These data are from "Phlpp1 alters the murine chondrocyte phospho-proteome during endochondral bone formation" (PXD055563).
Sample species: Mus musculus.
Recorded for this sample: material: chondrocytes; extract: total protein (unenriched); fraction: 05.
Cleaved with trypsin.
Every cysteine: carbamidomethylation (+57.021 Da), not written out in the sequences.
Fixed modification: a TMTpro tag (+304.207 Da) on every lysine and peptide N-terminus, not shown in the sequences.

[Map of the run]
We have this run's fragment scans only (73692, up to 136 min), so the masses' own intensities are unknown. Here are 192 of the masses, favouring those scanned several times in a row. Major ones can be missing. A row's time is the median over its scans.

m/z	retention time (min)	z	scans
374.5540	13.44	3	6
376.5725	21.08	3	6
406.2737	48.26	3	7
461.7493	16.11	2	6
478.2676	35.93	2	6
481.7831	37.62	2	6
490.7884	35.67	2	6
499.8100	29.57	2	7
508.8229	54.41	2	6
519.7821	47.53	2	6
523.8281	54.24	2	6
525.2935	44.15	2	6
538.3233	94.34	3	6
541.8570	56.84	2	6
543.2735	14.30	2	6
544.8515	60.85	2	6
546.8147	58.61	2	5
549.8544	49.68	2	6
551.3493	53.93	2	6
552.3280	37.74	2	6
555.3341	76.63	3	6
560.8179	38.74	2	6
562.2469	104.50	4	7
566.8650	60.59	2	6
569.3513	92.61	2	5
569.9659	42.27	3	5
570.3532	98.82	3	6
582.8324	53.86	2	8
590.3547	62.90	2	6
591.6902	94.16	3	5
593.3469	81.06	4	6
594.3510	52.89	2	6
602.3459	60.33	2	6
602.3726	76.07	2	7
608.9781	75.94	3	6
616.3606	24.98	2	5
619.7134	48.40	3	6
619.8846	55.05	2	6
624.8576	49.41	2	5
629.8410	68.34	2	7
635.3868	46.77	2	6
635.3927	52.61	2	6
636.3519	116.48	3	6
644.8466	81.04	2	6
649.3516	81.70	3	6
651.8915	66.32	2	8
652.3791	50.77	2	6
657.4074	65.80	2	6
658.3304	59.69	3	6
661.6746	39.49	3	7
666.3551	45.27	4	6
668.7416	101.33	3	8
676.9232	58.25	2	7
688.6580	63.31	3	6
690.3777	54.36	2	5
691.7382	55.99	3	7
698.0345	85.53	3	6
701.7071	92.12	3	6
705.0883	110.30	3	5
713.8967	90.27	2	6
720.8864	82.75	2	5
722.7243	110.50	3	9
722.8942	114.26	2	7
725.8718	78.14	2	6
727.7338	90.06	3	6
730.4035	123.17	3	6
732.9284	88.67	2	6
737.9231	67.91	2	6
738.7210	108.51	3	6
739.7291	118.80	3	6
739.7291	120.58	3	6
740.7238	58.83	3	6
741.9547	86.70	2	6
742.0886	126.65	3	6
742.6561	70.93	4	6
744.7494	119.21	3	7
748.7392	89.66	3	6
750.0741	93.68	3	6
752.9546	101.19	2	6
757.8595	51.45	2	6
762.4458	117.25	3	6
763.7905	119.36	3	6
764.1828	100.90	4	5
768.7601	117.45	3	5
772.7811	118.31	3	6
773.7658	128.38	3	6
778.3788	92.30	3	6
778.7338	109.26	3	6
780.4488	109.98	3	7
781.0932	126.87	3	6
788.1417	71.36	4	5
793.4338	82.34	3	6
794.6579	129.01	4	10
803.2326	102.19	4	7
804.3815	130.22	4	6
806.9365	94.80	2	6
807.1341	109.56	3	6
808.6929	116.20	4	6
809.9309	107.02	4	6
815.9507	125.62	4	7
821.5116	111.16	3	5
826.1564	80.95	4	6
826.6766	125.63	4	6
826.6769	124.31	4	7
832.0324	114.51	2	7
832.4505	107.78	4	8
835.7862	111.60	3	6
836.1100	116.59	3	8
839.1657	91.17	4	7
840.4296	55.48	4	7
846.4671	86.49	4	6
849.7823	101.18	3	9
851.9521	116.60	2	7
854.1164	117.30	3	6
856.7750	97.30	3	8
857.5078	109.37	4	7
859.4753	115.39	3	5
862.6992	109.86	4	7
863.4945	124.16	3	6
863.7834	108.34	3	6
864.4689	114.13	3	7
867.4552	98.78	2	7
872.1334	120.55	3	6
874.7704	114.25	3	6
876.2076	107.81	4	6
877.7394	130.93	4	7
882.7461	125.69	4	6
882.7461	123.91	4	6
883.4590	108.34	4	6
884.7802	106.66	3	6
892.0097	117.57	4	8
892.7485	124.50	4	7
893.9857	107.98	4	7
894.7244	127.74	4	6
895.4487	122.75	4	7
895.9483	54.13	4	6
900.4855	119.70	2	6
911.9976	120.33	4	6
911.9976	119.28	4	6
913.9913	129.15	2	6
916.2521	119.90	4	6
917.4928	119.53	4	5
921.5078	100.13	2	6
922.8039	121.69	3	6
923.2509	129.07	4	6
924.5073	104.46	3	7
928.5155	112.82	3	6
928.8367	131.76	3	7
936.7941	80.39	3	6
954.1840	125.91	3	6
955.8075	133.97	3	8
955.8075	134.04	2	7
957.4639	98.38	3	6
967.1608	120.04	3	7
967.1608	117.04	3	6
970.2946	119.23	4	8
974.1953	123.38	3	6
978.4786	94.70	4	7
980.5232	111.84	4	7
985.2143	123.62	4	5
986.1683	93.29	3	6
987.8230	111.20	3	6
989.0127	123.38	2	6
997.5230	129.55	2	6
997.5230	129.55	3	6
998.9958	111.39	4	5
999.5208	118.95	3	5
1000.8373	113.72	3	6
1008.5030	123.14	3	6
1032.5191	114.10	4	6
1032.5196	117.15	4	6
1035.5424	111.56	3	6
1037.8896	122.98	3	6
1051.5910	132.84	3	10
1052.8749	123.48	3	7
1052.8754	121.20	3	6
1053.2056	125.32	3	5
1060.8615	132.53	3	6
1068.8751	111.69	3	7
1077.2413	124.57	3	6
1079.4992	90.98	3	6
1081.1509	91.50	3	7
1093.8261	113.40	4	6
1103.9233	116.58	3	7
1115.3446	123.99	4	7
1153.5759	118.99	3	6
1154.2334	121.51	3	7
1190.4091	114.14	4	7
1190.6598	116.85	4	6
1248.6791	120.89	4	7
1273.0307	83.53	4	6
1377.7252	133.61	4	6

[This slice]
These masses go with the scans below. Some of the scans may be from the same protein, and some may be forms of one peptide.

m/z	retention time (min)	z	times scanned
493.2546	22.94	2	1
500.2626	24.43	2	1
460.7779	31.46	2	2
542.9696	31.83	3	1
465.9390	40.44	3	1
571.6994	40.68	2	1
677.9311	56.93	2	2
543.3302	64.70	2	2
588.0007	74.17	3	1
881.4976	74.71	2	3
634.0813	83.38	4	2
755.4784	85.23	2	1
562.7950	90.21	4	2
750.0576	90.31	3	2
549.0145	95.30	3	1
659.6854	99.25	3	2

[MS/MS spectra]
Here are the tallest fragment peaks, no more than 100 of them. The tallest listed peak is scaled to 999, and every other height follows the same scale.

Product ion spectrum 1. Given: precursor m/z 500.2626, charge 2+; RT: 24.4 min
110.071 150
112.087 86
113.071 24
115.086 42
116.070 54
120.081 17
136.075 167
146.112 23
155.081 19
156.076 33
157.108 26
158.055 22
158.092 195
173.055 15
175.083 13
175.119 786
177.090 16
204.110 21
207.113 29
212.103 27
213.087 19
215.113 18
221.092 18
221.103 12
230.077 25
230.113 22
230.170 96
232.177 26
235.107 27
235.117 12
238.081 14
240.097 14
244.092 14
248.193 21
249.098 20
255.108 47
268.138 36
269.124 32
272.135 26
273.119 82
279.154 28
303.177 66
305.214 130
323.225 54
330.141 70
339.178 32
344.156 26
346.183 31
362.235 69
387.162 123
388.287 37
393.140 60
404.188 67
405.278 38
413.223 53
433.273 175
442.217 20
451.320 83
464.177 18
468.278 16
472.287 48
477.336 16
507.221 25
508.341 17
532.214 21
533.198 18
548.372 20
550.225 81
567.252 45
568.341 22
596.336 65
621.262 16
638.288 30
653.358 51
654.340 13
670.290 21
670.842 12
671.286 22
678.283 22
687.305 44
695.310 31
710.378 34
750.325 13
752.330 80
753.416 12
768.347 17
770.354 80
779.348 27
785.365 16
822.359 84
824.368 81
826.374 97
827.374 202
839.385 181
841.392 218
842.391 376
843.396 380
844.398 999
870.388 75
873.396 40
Interpreted peaks:
- 175.119: y1
- 404.188: y4
- 567.252: y5
- 638.288: y6
- 362.235: b1
- 433.273: b2
- 596.336: b3
- 653.358: b4
- 710.378: b5
- 157.108: y1-H2O
- 158.092: y1-NH3
- 272.135: y2-H2O
- 273.119: y2-NH3
- 330.141: y3-NH3
- 387.162: y4-NH3
- 550.225: y5-NH3
- 621.262: y6-NH3
- 405.278: a2
- 568.341: a3
- 230.077: GGD internal
- 393.140: YGGD internal
- 112.087: R-NH3 immonium
- 136.075: Y immonium
- 305.214: cleaved tag
Match: GAYGGDR (0.99)
Source protein: TAF15 RNA polymerase II, TATA box binding protein (TBP)-associated factor (Taf15, Q8BQ46)

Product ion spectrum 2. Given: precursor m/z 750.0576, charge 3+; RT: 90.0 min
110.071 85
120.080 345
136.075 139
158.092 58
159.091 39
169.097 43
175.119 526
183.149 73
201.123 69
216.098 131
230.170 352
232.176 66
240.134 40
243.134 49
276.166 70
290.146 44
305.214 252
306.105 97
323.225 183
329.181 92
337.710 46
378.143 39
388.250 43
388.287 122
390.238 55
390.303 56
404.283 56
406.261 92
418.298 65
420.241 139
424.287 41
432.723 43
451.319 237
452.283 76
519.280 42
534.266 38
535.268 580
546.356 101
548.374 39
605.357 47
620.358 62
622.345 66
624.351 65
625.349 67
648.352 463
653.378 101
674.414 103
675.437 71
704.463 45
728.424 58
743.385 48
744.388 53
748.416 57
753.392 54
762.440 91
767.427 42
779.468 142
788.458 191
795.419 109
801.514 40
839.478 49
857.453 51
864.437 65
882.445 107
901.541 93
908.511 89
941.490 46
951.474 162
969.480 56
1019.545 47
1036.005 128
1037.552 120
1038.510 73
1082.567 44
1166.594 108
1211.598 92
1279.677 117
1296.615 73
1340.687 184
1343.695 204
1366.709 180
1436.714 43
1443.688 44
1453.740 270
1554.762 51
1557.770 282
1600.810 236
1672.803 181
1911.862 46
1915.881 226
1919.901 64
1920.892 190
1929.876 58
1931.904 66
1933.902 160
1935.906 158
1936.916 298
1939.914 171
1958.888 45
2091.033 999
Interpreted peaks:
- 175.119: y1
- 290.146: y2
- 779.468: y4
- 390.238: y4++
- 908.511: y5
- 1037.552: y6
- 519.280: y6++
- 1166.594: y7
- 1279.677: y8
- 1366.709: y9
- 1453.740: y10
- 1600.810: y11
- 857.453: y12++
- 420.241: b1
- 535.268: b2
- 648.352: b3
- 795.419: b4
- 882.445: b5
- 969.480: b6
- 1082.567: b7
- 158.092: y1-NH3
- 762.440: y4-NH3
- 1019.545: y6-H2O
- 1436.714: y10-NH3
- 864.437: b5-H2O
- 951.474: b6-H2O
- 620.358: a3
- 767.427: a4
- 941.490: a6
- 744.388: prec-NH3+++
- 605.357: GKD internal
- 748.416: EEGK internal
- 120.080: F immonium
- 305.214: cleaved tag
Match: DDIFSSLEEEGKDR (0.99)
Source protein: Emerin (Emd, O08579)

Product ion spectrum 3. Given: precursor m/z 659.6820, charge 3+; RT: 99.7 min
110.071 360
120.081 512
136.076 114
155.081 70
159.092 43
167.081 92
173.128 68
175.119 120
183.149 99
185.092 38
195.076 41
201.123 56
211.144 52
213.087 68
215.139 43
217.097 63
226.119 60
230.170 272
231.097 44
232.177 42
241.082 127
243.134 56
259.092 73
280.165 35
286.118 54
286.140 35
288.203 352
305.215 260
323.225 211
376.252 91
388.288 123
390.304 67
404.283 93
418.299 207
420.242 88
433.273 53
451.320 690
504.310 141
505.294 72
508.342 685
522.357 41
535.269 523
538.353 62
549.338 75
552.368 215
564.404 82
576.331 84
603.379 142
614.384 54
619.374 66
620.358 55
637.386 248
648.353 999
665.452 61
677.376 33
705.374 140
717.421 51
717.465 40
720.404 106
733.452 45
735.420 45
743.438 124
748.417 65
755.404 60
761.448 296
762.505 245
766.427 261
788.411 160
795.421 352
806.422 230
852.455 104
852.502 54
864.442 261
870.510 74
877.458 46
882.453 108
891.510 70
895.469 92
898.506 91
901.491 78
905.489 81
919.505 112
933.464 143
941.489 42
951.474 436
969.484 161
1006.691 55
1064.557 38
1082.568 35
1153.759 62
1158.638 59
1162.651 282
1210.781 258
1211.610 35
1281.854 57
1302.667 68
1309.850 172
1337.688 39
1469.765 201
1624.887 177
Against scan 2, the neutral mass is about 271.13 Da lighter. The peaks in common include scan 2's b1, b2, b3, b4, b5, b6 and b7. Moved by the same mass: scan 2's y4 to 508.342 (y2 here), y5 to 637.386 (y3 here), y6 to 766.427 (y4 here), y7 to 895.469 (y5 here).
Interpreted peaks:
- 451.320: y1
- 508.342: y2
- 637.386: y3
- 766.427: y4
- 895.469: y5
- 420.242: b1
- 535.269: b2
- 648.353: b3
- 795.421: b4
- 882.453: b5
- 969.484: b6
- 1082.568: b7
- 1211.610: b8
- 619.374: y3-H2O
- 748.417: y4-H2O
- 877.458: y5-H2O
- 864.442: b5-H2O
- 951.474: b6-H2O
- 1064.557: b7-H2O
- 620.358: a3
- 941.489: a6
- 173.128: SL-CO internal
- 201.123: SL internal
- 215.139: LE-CO internal
- 231.097: EE-CO internal
- 241.082: EE-H2O internal
- 243.134: LE internal
- 259.092: EE internal
- 120.081: F immonium
- 305.215: cleaved tag
Match: DDIFSSLEEEGK (0.99)
Source protein: Emerin (Emd, O08579)

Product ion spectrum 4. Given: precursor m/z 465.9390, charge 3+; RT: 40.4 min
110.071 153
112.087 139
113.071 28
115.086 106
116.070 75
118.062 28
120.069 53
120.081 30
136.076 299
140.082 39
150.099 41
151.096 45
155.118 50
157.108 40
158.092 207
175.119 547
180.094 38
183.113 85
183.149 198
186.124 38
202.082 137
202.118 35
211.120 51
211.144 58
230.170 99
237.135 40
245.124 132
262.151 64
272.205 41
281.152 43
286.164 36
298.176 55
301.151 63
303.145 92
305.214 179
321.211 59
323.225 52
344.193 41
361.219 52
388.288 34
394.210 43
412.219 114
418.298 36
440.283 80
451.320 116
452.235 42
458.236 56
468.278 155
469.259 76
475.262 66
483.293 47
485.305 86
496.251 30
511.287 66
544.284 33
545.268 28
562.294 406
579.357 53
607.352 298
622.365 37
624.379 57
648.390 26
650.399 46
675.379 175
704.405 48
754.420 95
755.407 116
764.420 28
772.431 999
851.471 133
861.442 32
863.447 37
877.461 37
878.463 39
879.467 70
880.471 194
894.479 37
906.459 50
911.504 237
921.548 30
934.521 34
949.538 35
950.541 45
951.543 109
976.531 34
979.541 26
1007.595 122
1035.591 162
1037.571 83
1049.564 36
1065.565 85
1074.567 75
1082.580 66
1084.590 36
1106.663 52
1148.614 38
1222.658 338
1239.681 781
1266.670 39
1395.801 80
Interpreted peaks:
- 175.119: y1
- 262.151: y2
- 361.219: y3
- 475.262: y4
- 562.294: y5
- 675.379: y6
- 772.431: y7
- 468.278: b1
- 624.379: b2
- 921.548: b5
- 1035.591: b6
- 157.108: y1-H2O
- 158.092: y1-NH3
- 245.124: y2-NH3
- 344.193: y3-NH3
- 458.236: y4-NH3
- 544.284: y5-H2O
- 545.268: y5-NH3
- 754.420: y7-H2O
- 755.407: y7-NH3
- 911.504: y8-NH3
- 607.352: b2-NH3
- 704.405: b3-NH3
- 440.283: a1
- 1007.595: a6
- 1395.801: prec
- 183.149: PI-CO internal
- 202.082: SN internal
- 211.144: PI internal
- 298.176: PIS internal
- 301.151: SNV internal
- 412.219: PISN internal
- 511.287: PISNV internal
- 112.087: R-NH3 immonium
- 136.076: Y immonium
- 305.214: cleaved tag
Match: YRPISNVSR (0.99)
Source protein: Emerin (Emd, O08579)

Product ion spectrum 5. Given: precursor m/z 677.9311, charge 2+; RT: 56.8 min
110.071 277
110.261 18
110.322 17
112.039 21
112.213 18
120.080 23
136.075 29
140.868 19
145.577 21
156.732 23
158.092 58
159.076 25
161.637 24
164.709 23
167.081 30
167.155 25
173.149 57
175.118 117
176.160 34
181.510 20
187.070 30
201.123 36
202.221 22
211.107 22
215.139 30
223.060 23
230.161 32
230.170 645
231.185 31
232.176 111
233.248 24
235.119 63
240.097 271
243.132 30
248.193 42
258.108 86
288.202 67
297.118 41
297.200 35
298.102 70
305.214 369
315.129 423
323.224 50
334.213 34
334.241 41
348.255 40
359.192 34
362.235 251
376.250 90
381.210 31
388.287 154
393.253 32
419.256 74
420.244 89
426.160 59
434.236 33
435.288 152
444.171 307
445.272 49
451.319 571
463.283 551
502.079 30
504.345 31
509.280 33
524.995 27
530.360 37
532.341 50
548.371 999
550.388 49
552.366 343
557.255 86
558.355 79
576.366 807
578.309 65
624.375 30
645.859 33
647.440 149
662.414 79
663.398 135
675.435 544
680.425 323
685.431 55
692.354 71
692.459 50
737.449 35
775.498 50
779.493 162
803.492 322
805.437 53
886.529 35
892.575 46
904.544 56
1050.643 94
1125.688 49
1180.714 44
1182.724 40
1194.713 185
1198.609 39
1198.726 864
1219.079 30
Interpreted peaks:
- 451.319: y1
- 552.366: y2
- 680.425: y3
- 779.493: y4
- 892.575: y5
- 362.235: b1
- 463.283: b2
- 576.366: b3
- 675.435: b4
- 803.492: b5
- 904.544: b6
- 662.414: y3-H2O
- 663.398: y3-NH3
- 445.272: b2-H2O
- 558.355: b3-H2O
- 886.529: b6-H2O
- 334.241: a1
- 435.288: a2
- 548.371: a3
- 647.440: a4
- 775.498: a5
- 215.139: TL internal
- 305.214: cleaved tag
Match: GTLVQTK (0.99)
Source protein: Histone H1.4 (H1-4, P43274) (or a close relative)

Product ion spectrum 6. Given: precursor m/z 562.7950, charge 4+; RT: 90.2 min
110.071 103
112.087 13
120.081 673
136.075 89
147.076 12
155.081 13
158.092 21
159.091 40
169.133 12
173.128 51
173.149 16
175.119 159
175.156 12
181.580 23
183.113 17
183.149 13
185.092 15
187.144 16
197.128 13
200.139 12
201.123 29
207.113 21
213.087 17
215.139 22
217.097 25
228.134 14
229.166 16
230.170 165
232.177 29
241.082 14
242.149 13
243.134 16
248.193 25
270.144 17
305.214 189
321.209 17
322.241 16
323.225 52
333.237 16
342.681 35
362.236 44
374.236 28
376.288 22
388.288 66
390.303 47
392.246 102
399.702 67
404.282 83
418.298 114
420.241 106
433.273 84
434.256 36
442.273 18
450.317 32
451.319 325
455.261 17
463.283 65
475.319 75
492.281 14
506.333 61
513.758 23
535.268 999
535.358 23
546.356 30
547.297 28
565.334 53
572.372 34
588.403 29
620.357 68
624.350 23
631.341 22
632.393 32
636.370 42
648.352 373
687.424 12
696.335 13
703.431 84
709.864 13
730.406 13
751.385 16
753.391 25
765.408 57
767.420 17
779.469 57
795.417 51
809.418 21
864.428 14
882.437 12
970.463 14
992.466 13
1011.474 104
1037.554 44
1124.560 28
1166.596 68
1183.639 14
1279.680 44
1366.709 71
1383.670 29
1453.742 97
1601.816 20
Same neutral mass as scan 2, in a different charge state and at about the same time. The peaks in common include scan 2's b4, y1, y4, y6, y7, y8, y9 and y10.
Interpreted peaks:
- 175.119: y1
- 779.469: y4
- 1037.554: y6
- 1166.596: y7
- 1279.680: y8
- 1366.709: y9
- 1453.742: y10
- 420.241: b1
- 535.268: b2
- 648.352: b3
- 795.417: b4
- 158.092: y1-NH3
- 631.341: y8-H2O++
- 392.246: a1
- 620.357: a3
- 767.420: a4
- 173.128: SL-CO internal
- 183.113: SL-H2O internal
- 201.123: SL internal
- 215.139: LE-CO internal
- 243.134: LE internal
- 112.087: R-NH3 immonium
- 120.081: F immonium
- 305.214: cleaved tag
Match: DDIFSSLEEEGKDR (0.99)
Source protein: Emerin (Emd, O08579)

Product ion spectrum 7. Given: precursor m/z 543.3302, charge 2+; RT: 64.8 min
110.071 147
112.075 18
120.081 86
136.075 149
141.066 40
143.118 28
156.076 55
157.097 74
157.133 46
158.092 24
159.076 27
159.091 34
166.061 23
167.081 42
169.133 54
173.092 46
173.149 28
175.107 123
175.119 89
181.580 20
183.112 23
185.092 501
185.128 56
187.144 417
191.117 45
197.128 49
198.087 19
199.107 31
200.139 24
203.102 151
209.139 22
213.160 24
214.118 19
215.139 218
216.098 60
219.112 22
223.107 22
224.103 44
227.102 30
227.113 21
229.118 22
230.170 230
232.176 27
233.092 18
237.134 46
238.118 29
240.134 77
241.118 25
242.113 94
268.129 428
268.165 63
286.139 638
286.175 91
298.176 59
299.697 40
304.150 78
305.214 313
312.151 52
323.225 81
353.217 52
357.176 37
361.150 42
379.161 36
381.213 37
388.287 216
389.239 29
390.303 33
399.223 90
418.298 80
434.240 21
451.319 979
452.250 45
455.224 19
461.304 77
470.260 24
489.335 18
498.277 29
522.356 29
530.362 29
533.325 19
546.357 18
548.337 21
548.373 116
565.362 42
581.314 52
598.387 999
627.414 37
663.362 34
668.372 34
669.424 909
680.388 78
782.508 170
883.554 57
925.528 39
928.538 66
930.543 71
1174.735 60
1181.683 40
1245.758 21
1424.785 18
Interpreted peaks: no assignments
Match: unidentified

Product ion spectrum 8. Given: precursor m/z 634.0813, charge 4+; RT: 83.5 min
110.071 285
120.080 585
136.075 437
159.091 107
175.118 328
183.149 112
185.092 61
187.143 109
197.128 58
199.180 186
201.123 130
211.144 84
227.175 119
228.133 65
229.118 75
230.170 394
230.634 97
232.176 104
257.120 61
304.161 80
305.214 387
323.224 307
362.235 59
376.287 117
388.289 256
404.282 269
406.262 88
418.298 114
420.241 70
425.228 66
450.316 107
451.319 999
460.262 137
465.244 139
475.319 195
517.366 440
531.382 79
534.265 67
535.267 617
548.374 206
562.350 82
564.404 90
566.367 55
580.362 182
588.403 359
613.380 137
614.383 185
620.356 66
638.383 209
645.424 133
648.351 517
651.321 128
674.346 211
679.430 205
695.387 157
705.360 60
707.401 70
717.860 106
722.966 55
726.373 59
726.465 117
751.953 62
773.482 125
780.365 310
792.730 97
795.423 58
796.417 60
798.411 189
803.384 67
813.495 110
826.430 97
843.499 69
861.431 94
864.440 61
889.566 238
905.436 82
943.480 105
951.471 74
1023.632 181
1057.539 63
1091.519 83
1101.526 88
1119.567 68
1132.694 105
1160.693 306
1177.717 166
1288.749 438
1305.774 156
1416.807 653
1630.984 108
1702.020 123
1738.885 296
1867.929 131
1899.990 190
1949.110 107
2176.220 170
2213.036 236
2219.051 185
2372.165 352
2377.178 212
Relative to scan 2, the neutral mass is about 285.15 Da heavier. Recurring here: scan 2's b1, b2, b3, b4 and y1. Moved by the same mass: scan 2's y10 to 1738.885 (y12 here).
Interpreted peaks:
- 175.118: y1
- 304.161: y2
- 460.262: y3
- 230.634: y3++
- 726.373: y9++
- 826.430: y11++
- 1738.885: y12
- 943.480: y13++
- 1057.539: y15++
- 705.360: y15+++
- 420.241: b1
- 535.267: b2
- 648.351: b3
- 795.423: b4
- 717.860: y9-NH3++
- 861.431: y12-NH3++
- 1867.929: y13-H2O
- 864.440: b5-H2O
- 951.471: b6-H2O
- 620.356: a3
- 120.080: F immonium
- 305.214: cleaved tag
Match: DDIFSSLEEEGKDRER (0.99)
Source protein: Emerin (Emd, O08579)

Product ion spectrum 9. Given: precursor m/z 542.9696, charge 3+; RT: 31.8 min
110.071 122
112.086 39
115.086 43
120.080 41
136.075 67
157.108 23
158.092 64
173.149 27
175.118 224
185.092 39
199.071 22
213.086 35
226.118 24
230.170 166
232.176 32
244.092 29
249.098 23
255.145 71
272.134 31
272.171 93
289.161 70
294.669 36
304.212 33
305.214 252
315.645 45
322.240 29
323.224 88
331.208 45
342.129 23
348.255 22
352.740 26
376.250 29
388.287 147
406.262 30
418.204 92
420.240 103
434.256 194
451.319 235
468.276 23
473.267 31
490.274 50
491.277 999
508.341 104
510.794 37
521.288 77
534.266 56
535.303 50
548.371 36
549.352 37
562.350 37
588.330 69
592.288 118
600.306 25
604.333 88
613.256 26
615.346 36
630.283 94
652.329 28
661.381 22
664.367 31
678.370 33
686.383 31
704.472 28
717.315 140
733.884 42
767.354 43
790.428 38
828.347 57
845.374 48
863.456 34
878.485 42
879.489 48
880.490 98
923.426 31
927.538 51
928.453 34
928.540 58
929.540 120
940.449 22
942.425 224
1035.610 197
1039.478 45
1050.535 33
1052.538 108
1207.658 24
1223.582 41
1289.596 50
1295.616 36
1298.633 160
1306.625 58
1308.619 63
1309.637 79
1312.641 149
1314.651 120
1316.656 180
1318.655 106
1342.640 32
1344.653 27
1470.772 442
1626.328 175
Interpreted peaks:
- 175.118: y1
- 272.171: y2
- 704.472: y3
- 352.740: y3++
- 1035.610: y6
- 1207.658: y8
- 604.333: y8++
- 420.240: b1
- 592.288: b3
- 923.426: b6
- 678.370: b7++
- 157.108: y1-H2O
- 158.092: y1-NH3
- 255.145: y2-NH3
- 112.086: R-NH3 immonium
- 305.214: cleaved tag
Match: DGDTTEKPR (0.90)
Source protein: Cyclic GMP-AMP synthase (Cgas, Q8BNZ9)

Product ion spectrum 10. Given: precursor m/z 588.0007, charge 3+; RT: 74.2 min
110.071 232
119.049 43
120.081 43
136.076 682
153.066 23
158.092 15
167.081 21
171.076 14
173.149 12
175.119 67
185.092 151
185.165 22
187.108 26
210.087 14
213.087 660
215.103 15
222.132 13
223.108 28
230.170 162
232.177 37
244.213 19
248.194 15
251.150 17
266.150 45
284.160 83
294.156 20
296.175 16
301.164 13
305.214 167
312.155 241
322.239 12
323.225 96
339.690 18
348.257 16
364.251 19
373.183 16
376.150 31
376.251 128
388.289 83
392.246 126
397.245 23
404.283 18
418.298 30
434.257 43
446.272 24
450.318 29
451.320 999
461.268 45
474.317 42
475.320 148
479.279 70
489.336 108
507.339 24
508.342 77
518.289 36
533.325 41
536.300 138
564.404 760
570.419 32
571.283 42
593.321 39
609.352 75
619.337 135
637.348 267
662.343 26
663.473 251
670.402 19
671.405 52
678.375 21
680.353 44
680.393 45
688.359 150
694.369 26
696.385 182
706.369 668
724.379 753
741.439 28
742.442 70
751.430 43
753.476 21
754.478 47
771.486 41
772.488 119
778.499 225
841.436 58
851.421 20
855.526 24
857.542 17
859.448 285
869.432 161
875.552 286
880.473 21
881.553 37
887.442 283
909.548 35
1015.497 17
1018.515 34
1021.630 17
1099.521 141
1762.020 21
Interpreted peaks:
- 451.320: y1
- 564.404: y2
- 663.473: y3
- 778.499: y4
- 875.552: y5
- 392.246: b1
- 479.279: b2
- 536.300: b3
- 637.348: b4
- 724.379: b5
- 887.442: b6
- 1099.521: b8
- 857.542: y5-H2O
- 461.268: b2-H2O
- 518.289: b3-H2O
- 619.337: b4-H2O
- 706.369: b5-H2O
- 869.432: b6-H2O
- 364.251: a1
- 609.352: a4
- 696.385: a5
- 859.448: a6
- 185.092: PD-CO internal
- 187.108: DV-CO internal
- 213.087: PD internal
- 215.103: DV internal
- 312.155: PDV internal
- 376.150: YPD internal
- 136.076: Y immonium
- 305.214: cleaved tag
Match: SSGTSYPDVLK (0.99)
Source protein: Serine protease 1 (PRSS1, P00760, Bos taurus), a common contaminant
Likely co-fragmented peptide: AVIPSHLAYGK (3+), giving b2 475.320, y2 508.342, y3 671.405, y4 742.442, b5 772.488, y5 855.526, b6 909.548

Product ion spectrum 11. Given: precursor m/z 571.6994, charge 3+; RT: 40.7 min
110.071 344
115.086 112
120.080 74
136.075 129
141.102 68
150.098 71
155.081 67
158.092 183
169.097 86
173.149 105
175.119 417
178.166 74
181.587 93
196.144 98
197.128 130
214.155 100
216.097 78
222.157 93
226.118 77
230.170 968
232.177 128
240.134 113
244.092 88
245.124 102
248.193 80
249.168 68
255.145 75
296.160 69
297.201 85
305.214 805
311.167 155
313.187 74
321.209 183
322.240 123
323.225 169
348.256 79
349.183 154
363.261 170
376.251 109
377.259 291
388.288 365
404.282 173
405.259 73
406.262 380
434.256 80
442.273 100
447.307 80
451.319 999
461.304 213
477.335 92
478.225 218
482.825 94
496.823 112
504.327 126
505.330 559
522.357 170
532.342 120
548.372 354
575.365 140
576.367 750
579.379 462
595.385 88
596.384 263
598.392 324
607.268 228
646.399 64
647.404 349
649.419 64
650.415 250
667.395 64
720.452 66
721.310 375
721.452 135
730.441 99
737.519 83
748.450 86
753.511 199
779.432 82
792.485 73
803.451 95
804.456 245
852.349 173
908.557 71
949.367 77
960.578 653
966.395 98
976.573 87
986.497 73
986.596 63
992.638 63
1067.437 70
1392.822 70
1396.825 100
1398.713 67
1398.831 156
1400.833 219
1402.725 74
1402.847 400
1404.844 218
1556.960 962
Interpreted peaks:
- 451.319: y1
- 522.357: y2
- 579.379: y3
- 650.415: y4
- 721.452: y5
- 792.485: y6
- 976.573: y8
- 737.519: b1
- 461.304: b3++
- 992.638: b4
- 496.823: b4++
- 532.342: b5++
- 505.330: y2-NH3
- 305.214: cleaved tag
Match: KP[+15.9949]AAAAGAK (0.75)
Source protein: Histone H1.4 (H1-4, P43274) (or a close relative), if the peptide is right

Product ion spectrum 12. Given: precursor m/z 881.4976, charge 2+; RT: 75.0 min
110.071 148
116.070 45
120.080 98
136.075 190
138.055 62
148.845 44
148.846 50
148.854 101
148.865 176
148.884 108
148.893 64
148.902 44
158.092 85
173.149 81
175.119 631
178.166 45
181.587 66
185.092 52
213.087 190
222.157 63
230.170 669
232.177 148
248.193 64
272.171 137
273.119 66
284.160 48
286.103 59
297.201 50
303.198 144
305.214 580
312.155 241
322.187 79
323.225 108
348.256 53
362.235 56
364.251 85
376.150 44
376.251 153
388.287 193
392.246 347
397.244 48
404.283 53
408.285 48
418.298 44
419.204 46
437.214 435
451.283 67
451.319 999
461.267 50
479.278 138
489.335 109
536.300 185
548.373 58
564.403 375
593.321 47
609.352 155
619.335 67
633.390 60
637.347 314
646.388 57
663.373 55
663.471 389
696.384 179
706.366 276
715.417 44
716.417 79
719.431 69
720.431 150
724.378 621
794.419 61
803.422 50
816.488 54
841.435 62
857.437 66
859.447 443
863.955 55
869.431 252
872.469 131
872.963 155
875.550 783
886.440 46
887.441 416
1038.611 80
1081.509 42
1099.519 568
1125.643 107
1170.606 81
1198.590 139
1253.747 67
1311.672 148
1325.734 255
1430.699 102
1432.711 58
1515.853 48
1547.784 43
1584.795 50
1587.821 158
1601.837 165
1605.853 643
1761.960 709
The same neutral mass as scan 10, at another charge. Shared peaks include scan 10's b4, b5, b6, b8, y1, y2, y3 and y5.
Interpreted peaks:
- 451.319: y1
- 564.403: y2
- 663.471: y3
- 875.550: y5
- 1038.611: y6
- 1125.643: y7
- 392.246: b1
- 479.278: b2
- 536.300: b3
- 637.347: b4
- 724.378: b5
- 887.441: b6
- 1099.519: b8
- 1198.590: b9
- 1311.672: b10
- 461.267: b2-H2O
- 619.335: b4-H2O
- 706.366: b5-H2O
- 869.431: b6-H2O
- 1081.509: b8-H2O
- 364.251: a1
- 451.283: a2
- 609.352: a4
- 696.384: a5
- 859.447: a6
- 312.155: PDV internal
- 376.150: YPD internal
- 136.075: Y immonium
- 305.214: cleaved tag
Match: SSGTSYPDVLK (0.99)
Source protein: Serine protease 1 (PRSS1, P00760, Bos taurus), a common contaminant

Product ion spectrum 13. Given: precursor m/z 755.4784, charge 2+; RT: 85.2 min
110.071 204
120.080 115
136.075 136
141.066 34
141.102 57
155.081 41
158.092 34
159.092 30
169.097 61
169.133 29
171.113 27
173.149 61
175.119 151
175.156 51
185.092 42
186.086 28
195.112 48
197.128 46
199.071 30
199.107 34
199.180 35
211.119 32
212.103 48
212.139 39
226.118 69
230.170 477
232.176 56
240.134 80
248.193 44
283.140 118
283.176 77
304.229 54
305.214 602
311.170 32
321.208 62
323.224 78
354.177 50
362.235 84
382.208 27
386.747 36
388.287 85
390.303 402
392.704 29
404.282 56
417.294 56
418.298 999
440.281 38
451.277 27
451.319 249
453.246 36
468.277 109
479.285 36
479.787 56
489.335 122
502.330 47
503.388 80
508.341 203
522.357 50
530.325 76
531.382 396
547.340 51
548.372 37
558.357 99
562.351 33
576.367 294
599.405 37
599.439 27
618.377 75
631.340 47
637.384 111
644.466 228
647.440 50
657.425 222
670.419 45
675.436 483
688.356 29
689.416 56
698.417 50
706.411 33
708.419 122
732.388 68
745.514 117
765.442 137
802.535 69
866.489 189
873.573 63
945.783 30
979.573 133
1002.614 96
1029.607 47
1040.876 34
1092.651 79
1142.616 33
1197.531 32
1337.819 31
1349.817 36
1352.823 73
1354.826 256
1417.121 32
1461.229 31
Interpreted peaks:
- 451.319: y1
- 508.341: y2
- 637.384: y3
- 708.419: y4
- 765.442: y5
- 866.489: y6
- 979.573: y7
- 1092.651: y8
- 418.298: b1
- 531.382: b2
- 644.466: b3
- 745.514: b4
- 802.535: b5
- 873.573: b6
- 1002.614: b7
- 390.303: a1
- 503.388: a2
- 305.214: cleaved tag
Match: LILTGAEGK (0.99)
Source protein: Anaphase-promoting complex subunit 5 (Anapc5, Q8BTZ4)

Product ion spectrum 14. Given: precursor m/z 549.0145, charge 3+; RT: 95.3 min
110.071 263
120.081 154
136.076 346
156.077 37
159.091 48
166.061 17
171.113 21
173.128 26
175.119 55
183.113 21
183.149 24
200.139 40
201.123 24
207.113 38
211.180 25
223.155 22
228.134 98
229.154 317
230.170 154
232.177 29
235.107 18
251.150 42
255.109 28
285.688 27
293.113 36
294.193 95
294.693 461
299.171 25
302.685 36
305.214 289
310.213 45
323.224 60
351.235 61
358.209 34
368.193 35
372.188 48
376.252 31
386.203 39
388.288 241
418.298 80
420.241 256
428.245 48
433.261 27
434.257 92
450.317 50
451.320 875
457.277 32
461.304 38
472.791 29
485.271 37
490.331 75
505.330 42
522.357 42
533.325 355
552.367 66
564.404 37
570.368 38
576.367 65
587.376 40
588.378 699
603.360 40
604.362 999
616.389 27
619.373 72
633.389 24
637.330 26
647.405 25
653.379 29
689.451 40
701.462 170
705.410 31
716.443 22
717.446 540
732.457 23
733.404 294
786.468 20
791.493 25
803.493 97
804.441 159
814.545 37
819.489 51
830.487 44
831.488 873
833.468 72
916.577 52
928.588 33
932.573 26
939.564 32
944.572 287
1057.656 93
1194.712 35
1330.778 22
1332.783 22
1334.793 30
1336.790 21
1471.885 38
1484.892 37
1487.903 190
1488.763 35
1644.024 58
Interpreted peaks:
- 451.320: y1
- 588.378: y2
- 294.693: y2++
- 701.462: y3
- 351.235: y3++
- 814.545: y4
- 928.588: y5
- 420.241: b1
- 533.325: b2
- 604.362: b3
- 717.446: b4
- 831.488: b5
- 944.572: b6
- 1057.656: b7
- 1194.712: b8
- 570.368: y2-H2O
- 505.330: a2
- 576.367: a3
- 689.451: a4
- 803.493: a5
- 916.577: a6
- 200.139: LN-CO internal
- 223.155: LH-CO internal
- 228.134: LN internal
- 251.150: LH internal
- 299.171: ALN internal
- 110.071: H immonium
- 305.214: cleaved tag
Match: DLALNLLHK (0.99)
Source protein: Apoptosis-enhancing nuclease (Aen, Q9CZI9)

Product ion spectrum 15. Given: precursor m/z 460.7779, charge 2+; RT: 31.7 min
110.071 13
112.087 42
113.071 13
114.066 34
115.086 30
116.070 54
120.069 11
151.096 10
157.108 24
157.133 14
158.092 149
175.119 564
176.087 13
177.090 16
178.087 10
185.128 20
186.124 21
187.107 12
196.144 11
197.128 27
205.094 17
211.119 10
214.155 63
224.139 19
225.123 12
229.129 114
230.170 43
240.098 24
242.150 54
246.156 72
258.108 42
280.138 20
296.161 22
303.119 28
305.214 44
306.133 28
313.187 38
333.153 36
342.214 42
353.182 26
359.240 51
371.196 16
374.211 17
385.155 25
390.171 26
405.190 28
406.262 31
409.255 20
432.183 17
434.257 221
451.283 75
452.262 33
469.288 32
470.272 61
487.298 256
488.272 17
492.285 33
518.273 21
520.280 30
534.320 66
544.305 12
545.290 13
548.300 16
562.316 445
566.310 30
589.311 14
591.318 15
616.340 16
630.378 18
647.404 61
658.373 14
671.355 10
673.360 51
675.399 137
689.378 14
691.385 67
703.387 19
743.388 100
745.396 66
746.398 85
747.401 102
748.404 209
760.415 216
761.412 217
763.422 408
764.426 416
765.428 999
Interpreted peaks: no assignments
Match: unassigned

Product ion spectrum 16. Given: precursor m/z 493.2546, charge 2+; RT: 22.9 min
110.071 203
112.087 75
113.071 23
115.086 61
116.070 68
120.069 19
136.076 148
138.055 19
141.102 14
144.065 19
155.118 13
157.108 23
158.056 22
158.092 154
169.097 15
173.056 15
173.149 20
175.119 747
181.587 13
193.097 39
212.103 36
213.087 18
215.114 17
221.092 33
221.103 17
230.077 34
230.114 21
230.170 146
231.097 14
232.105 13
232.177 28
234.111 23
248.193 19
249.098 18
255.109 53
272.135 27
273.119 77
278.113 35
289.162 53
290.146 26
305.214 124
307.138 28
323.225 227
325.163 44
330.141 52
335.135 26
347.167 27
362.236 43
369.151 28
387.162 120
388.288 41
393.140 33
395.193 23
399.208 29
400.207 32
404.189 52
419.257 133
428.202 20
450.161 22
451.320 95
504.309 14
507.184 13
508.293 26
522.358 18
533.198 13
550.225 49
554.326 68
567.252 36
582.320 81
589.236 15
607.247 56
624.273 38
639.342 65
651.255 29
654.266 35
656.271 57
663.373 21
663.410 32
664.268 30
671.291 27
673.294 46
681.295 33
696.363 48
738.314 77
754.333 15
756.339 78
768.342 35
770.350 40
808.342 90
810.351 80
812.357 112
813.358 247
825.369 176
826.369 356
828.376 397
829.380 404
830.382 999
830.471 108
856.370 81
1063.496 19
Interpreted peaks:
- 175.119: y1
- 290.146: y2
- 347.167: y3
- 404.189: y4
- 567.252: y5
- 624.273: y6
- 362.236: b1
- 419.257: b2
- 582.320: b3
- 639.342: b4
- 696.363: b5
- 157.108: y1-H2O
- 158.092: y1-NH3
- 272.135: y2-H2O
- 273.119: y2-NH3
- 330.141: y3-NH3
- 387.162: y4-NH3
- 550.225: y5-NH3
- 607.247: y6-NH3
- 554.326: a3
- 230.077: GGD internal
- 278.113: GYG internal
- 335.135: GYGG internal
- 393.140: YGGD internal
- 112.087: R-NH3 immonium
- 136.076: Y immonium
- 305.214: cleaved tag
Match: GGYGGDR (0.99)
Source protein: TAF15 RNA polymerase II, TATA box binding protein (TBP)-associated factor (Taf15, Q8BQ46)

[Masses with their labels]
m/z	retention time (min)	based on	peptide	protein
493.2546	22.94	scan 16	GGYGGDR	Taf15
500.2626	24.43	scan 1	GAYGGDR	Taf15
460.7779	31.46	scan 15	not assigned	-
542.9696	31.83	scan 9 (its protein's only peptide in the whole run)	DGDTTEKPR	Cgas (rests on one peptide)
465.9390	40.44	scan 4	YRPISNVSR	Emd
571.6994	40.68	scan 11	KP[+15.9949]AAAAGAK (uncertain)	H1-4 (or a close relative), if the peptide is right
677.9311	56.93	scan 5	GTLVQTK	H1-4 (or a close relative)
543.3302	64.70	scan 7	not assigned	-
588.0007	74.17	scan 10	SSGTSYPDVLK	PRSS1 of Bos taurus, a contaminant
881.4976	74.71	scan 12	SSGTSYPDVLK	PRSS1 of Bos taurus, a contaminant
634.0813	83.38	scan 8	DDIFSSLEEEGKDRER	Emd
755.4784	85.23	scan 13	LILTGAEGK	Anapc5
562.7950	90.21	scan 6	DDIFSSLEEEGKDR	Emd
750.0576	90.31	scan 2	DDIFSSLEEEGKDR	Emd
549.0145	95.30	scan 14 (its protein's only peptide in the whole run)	DLALNLLHK	Aen (rests on one peptide)
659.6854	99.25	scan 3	DDIFSSLEEEGK	Emd

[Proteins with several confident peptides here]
- Scans 1 and 16: 2 peptides of TAF15 RNA polymerase II, TATA box binding protein (TBP)-associated factor (Taf15, Q8BQ46). These scans cover residues 414-420 and 499-505 of its 557 residues.
- Scans 2, 3, 4, 6 and 8: 4 peptides of Emerin (Emd, O08579). These scans cover residues 137-152 and 167-175 of its 259 residues.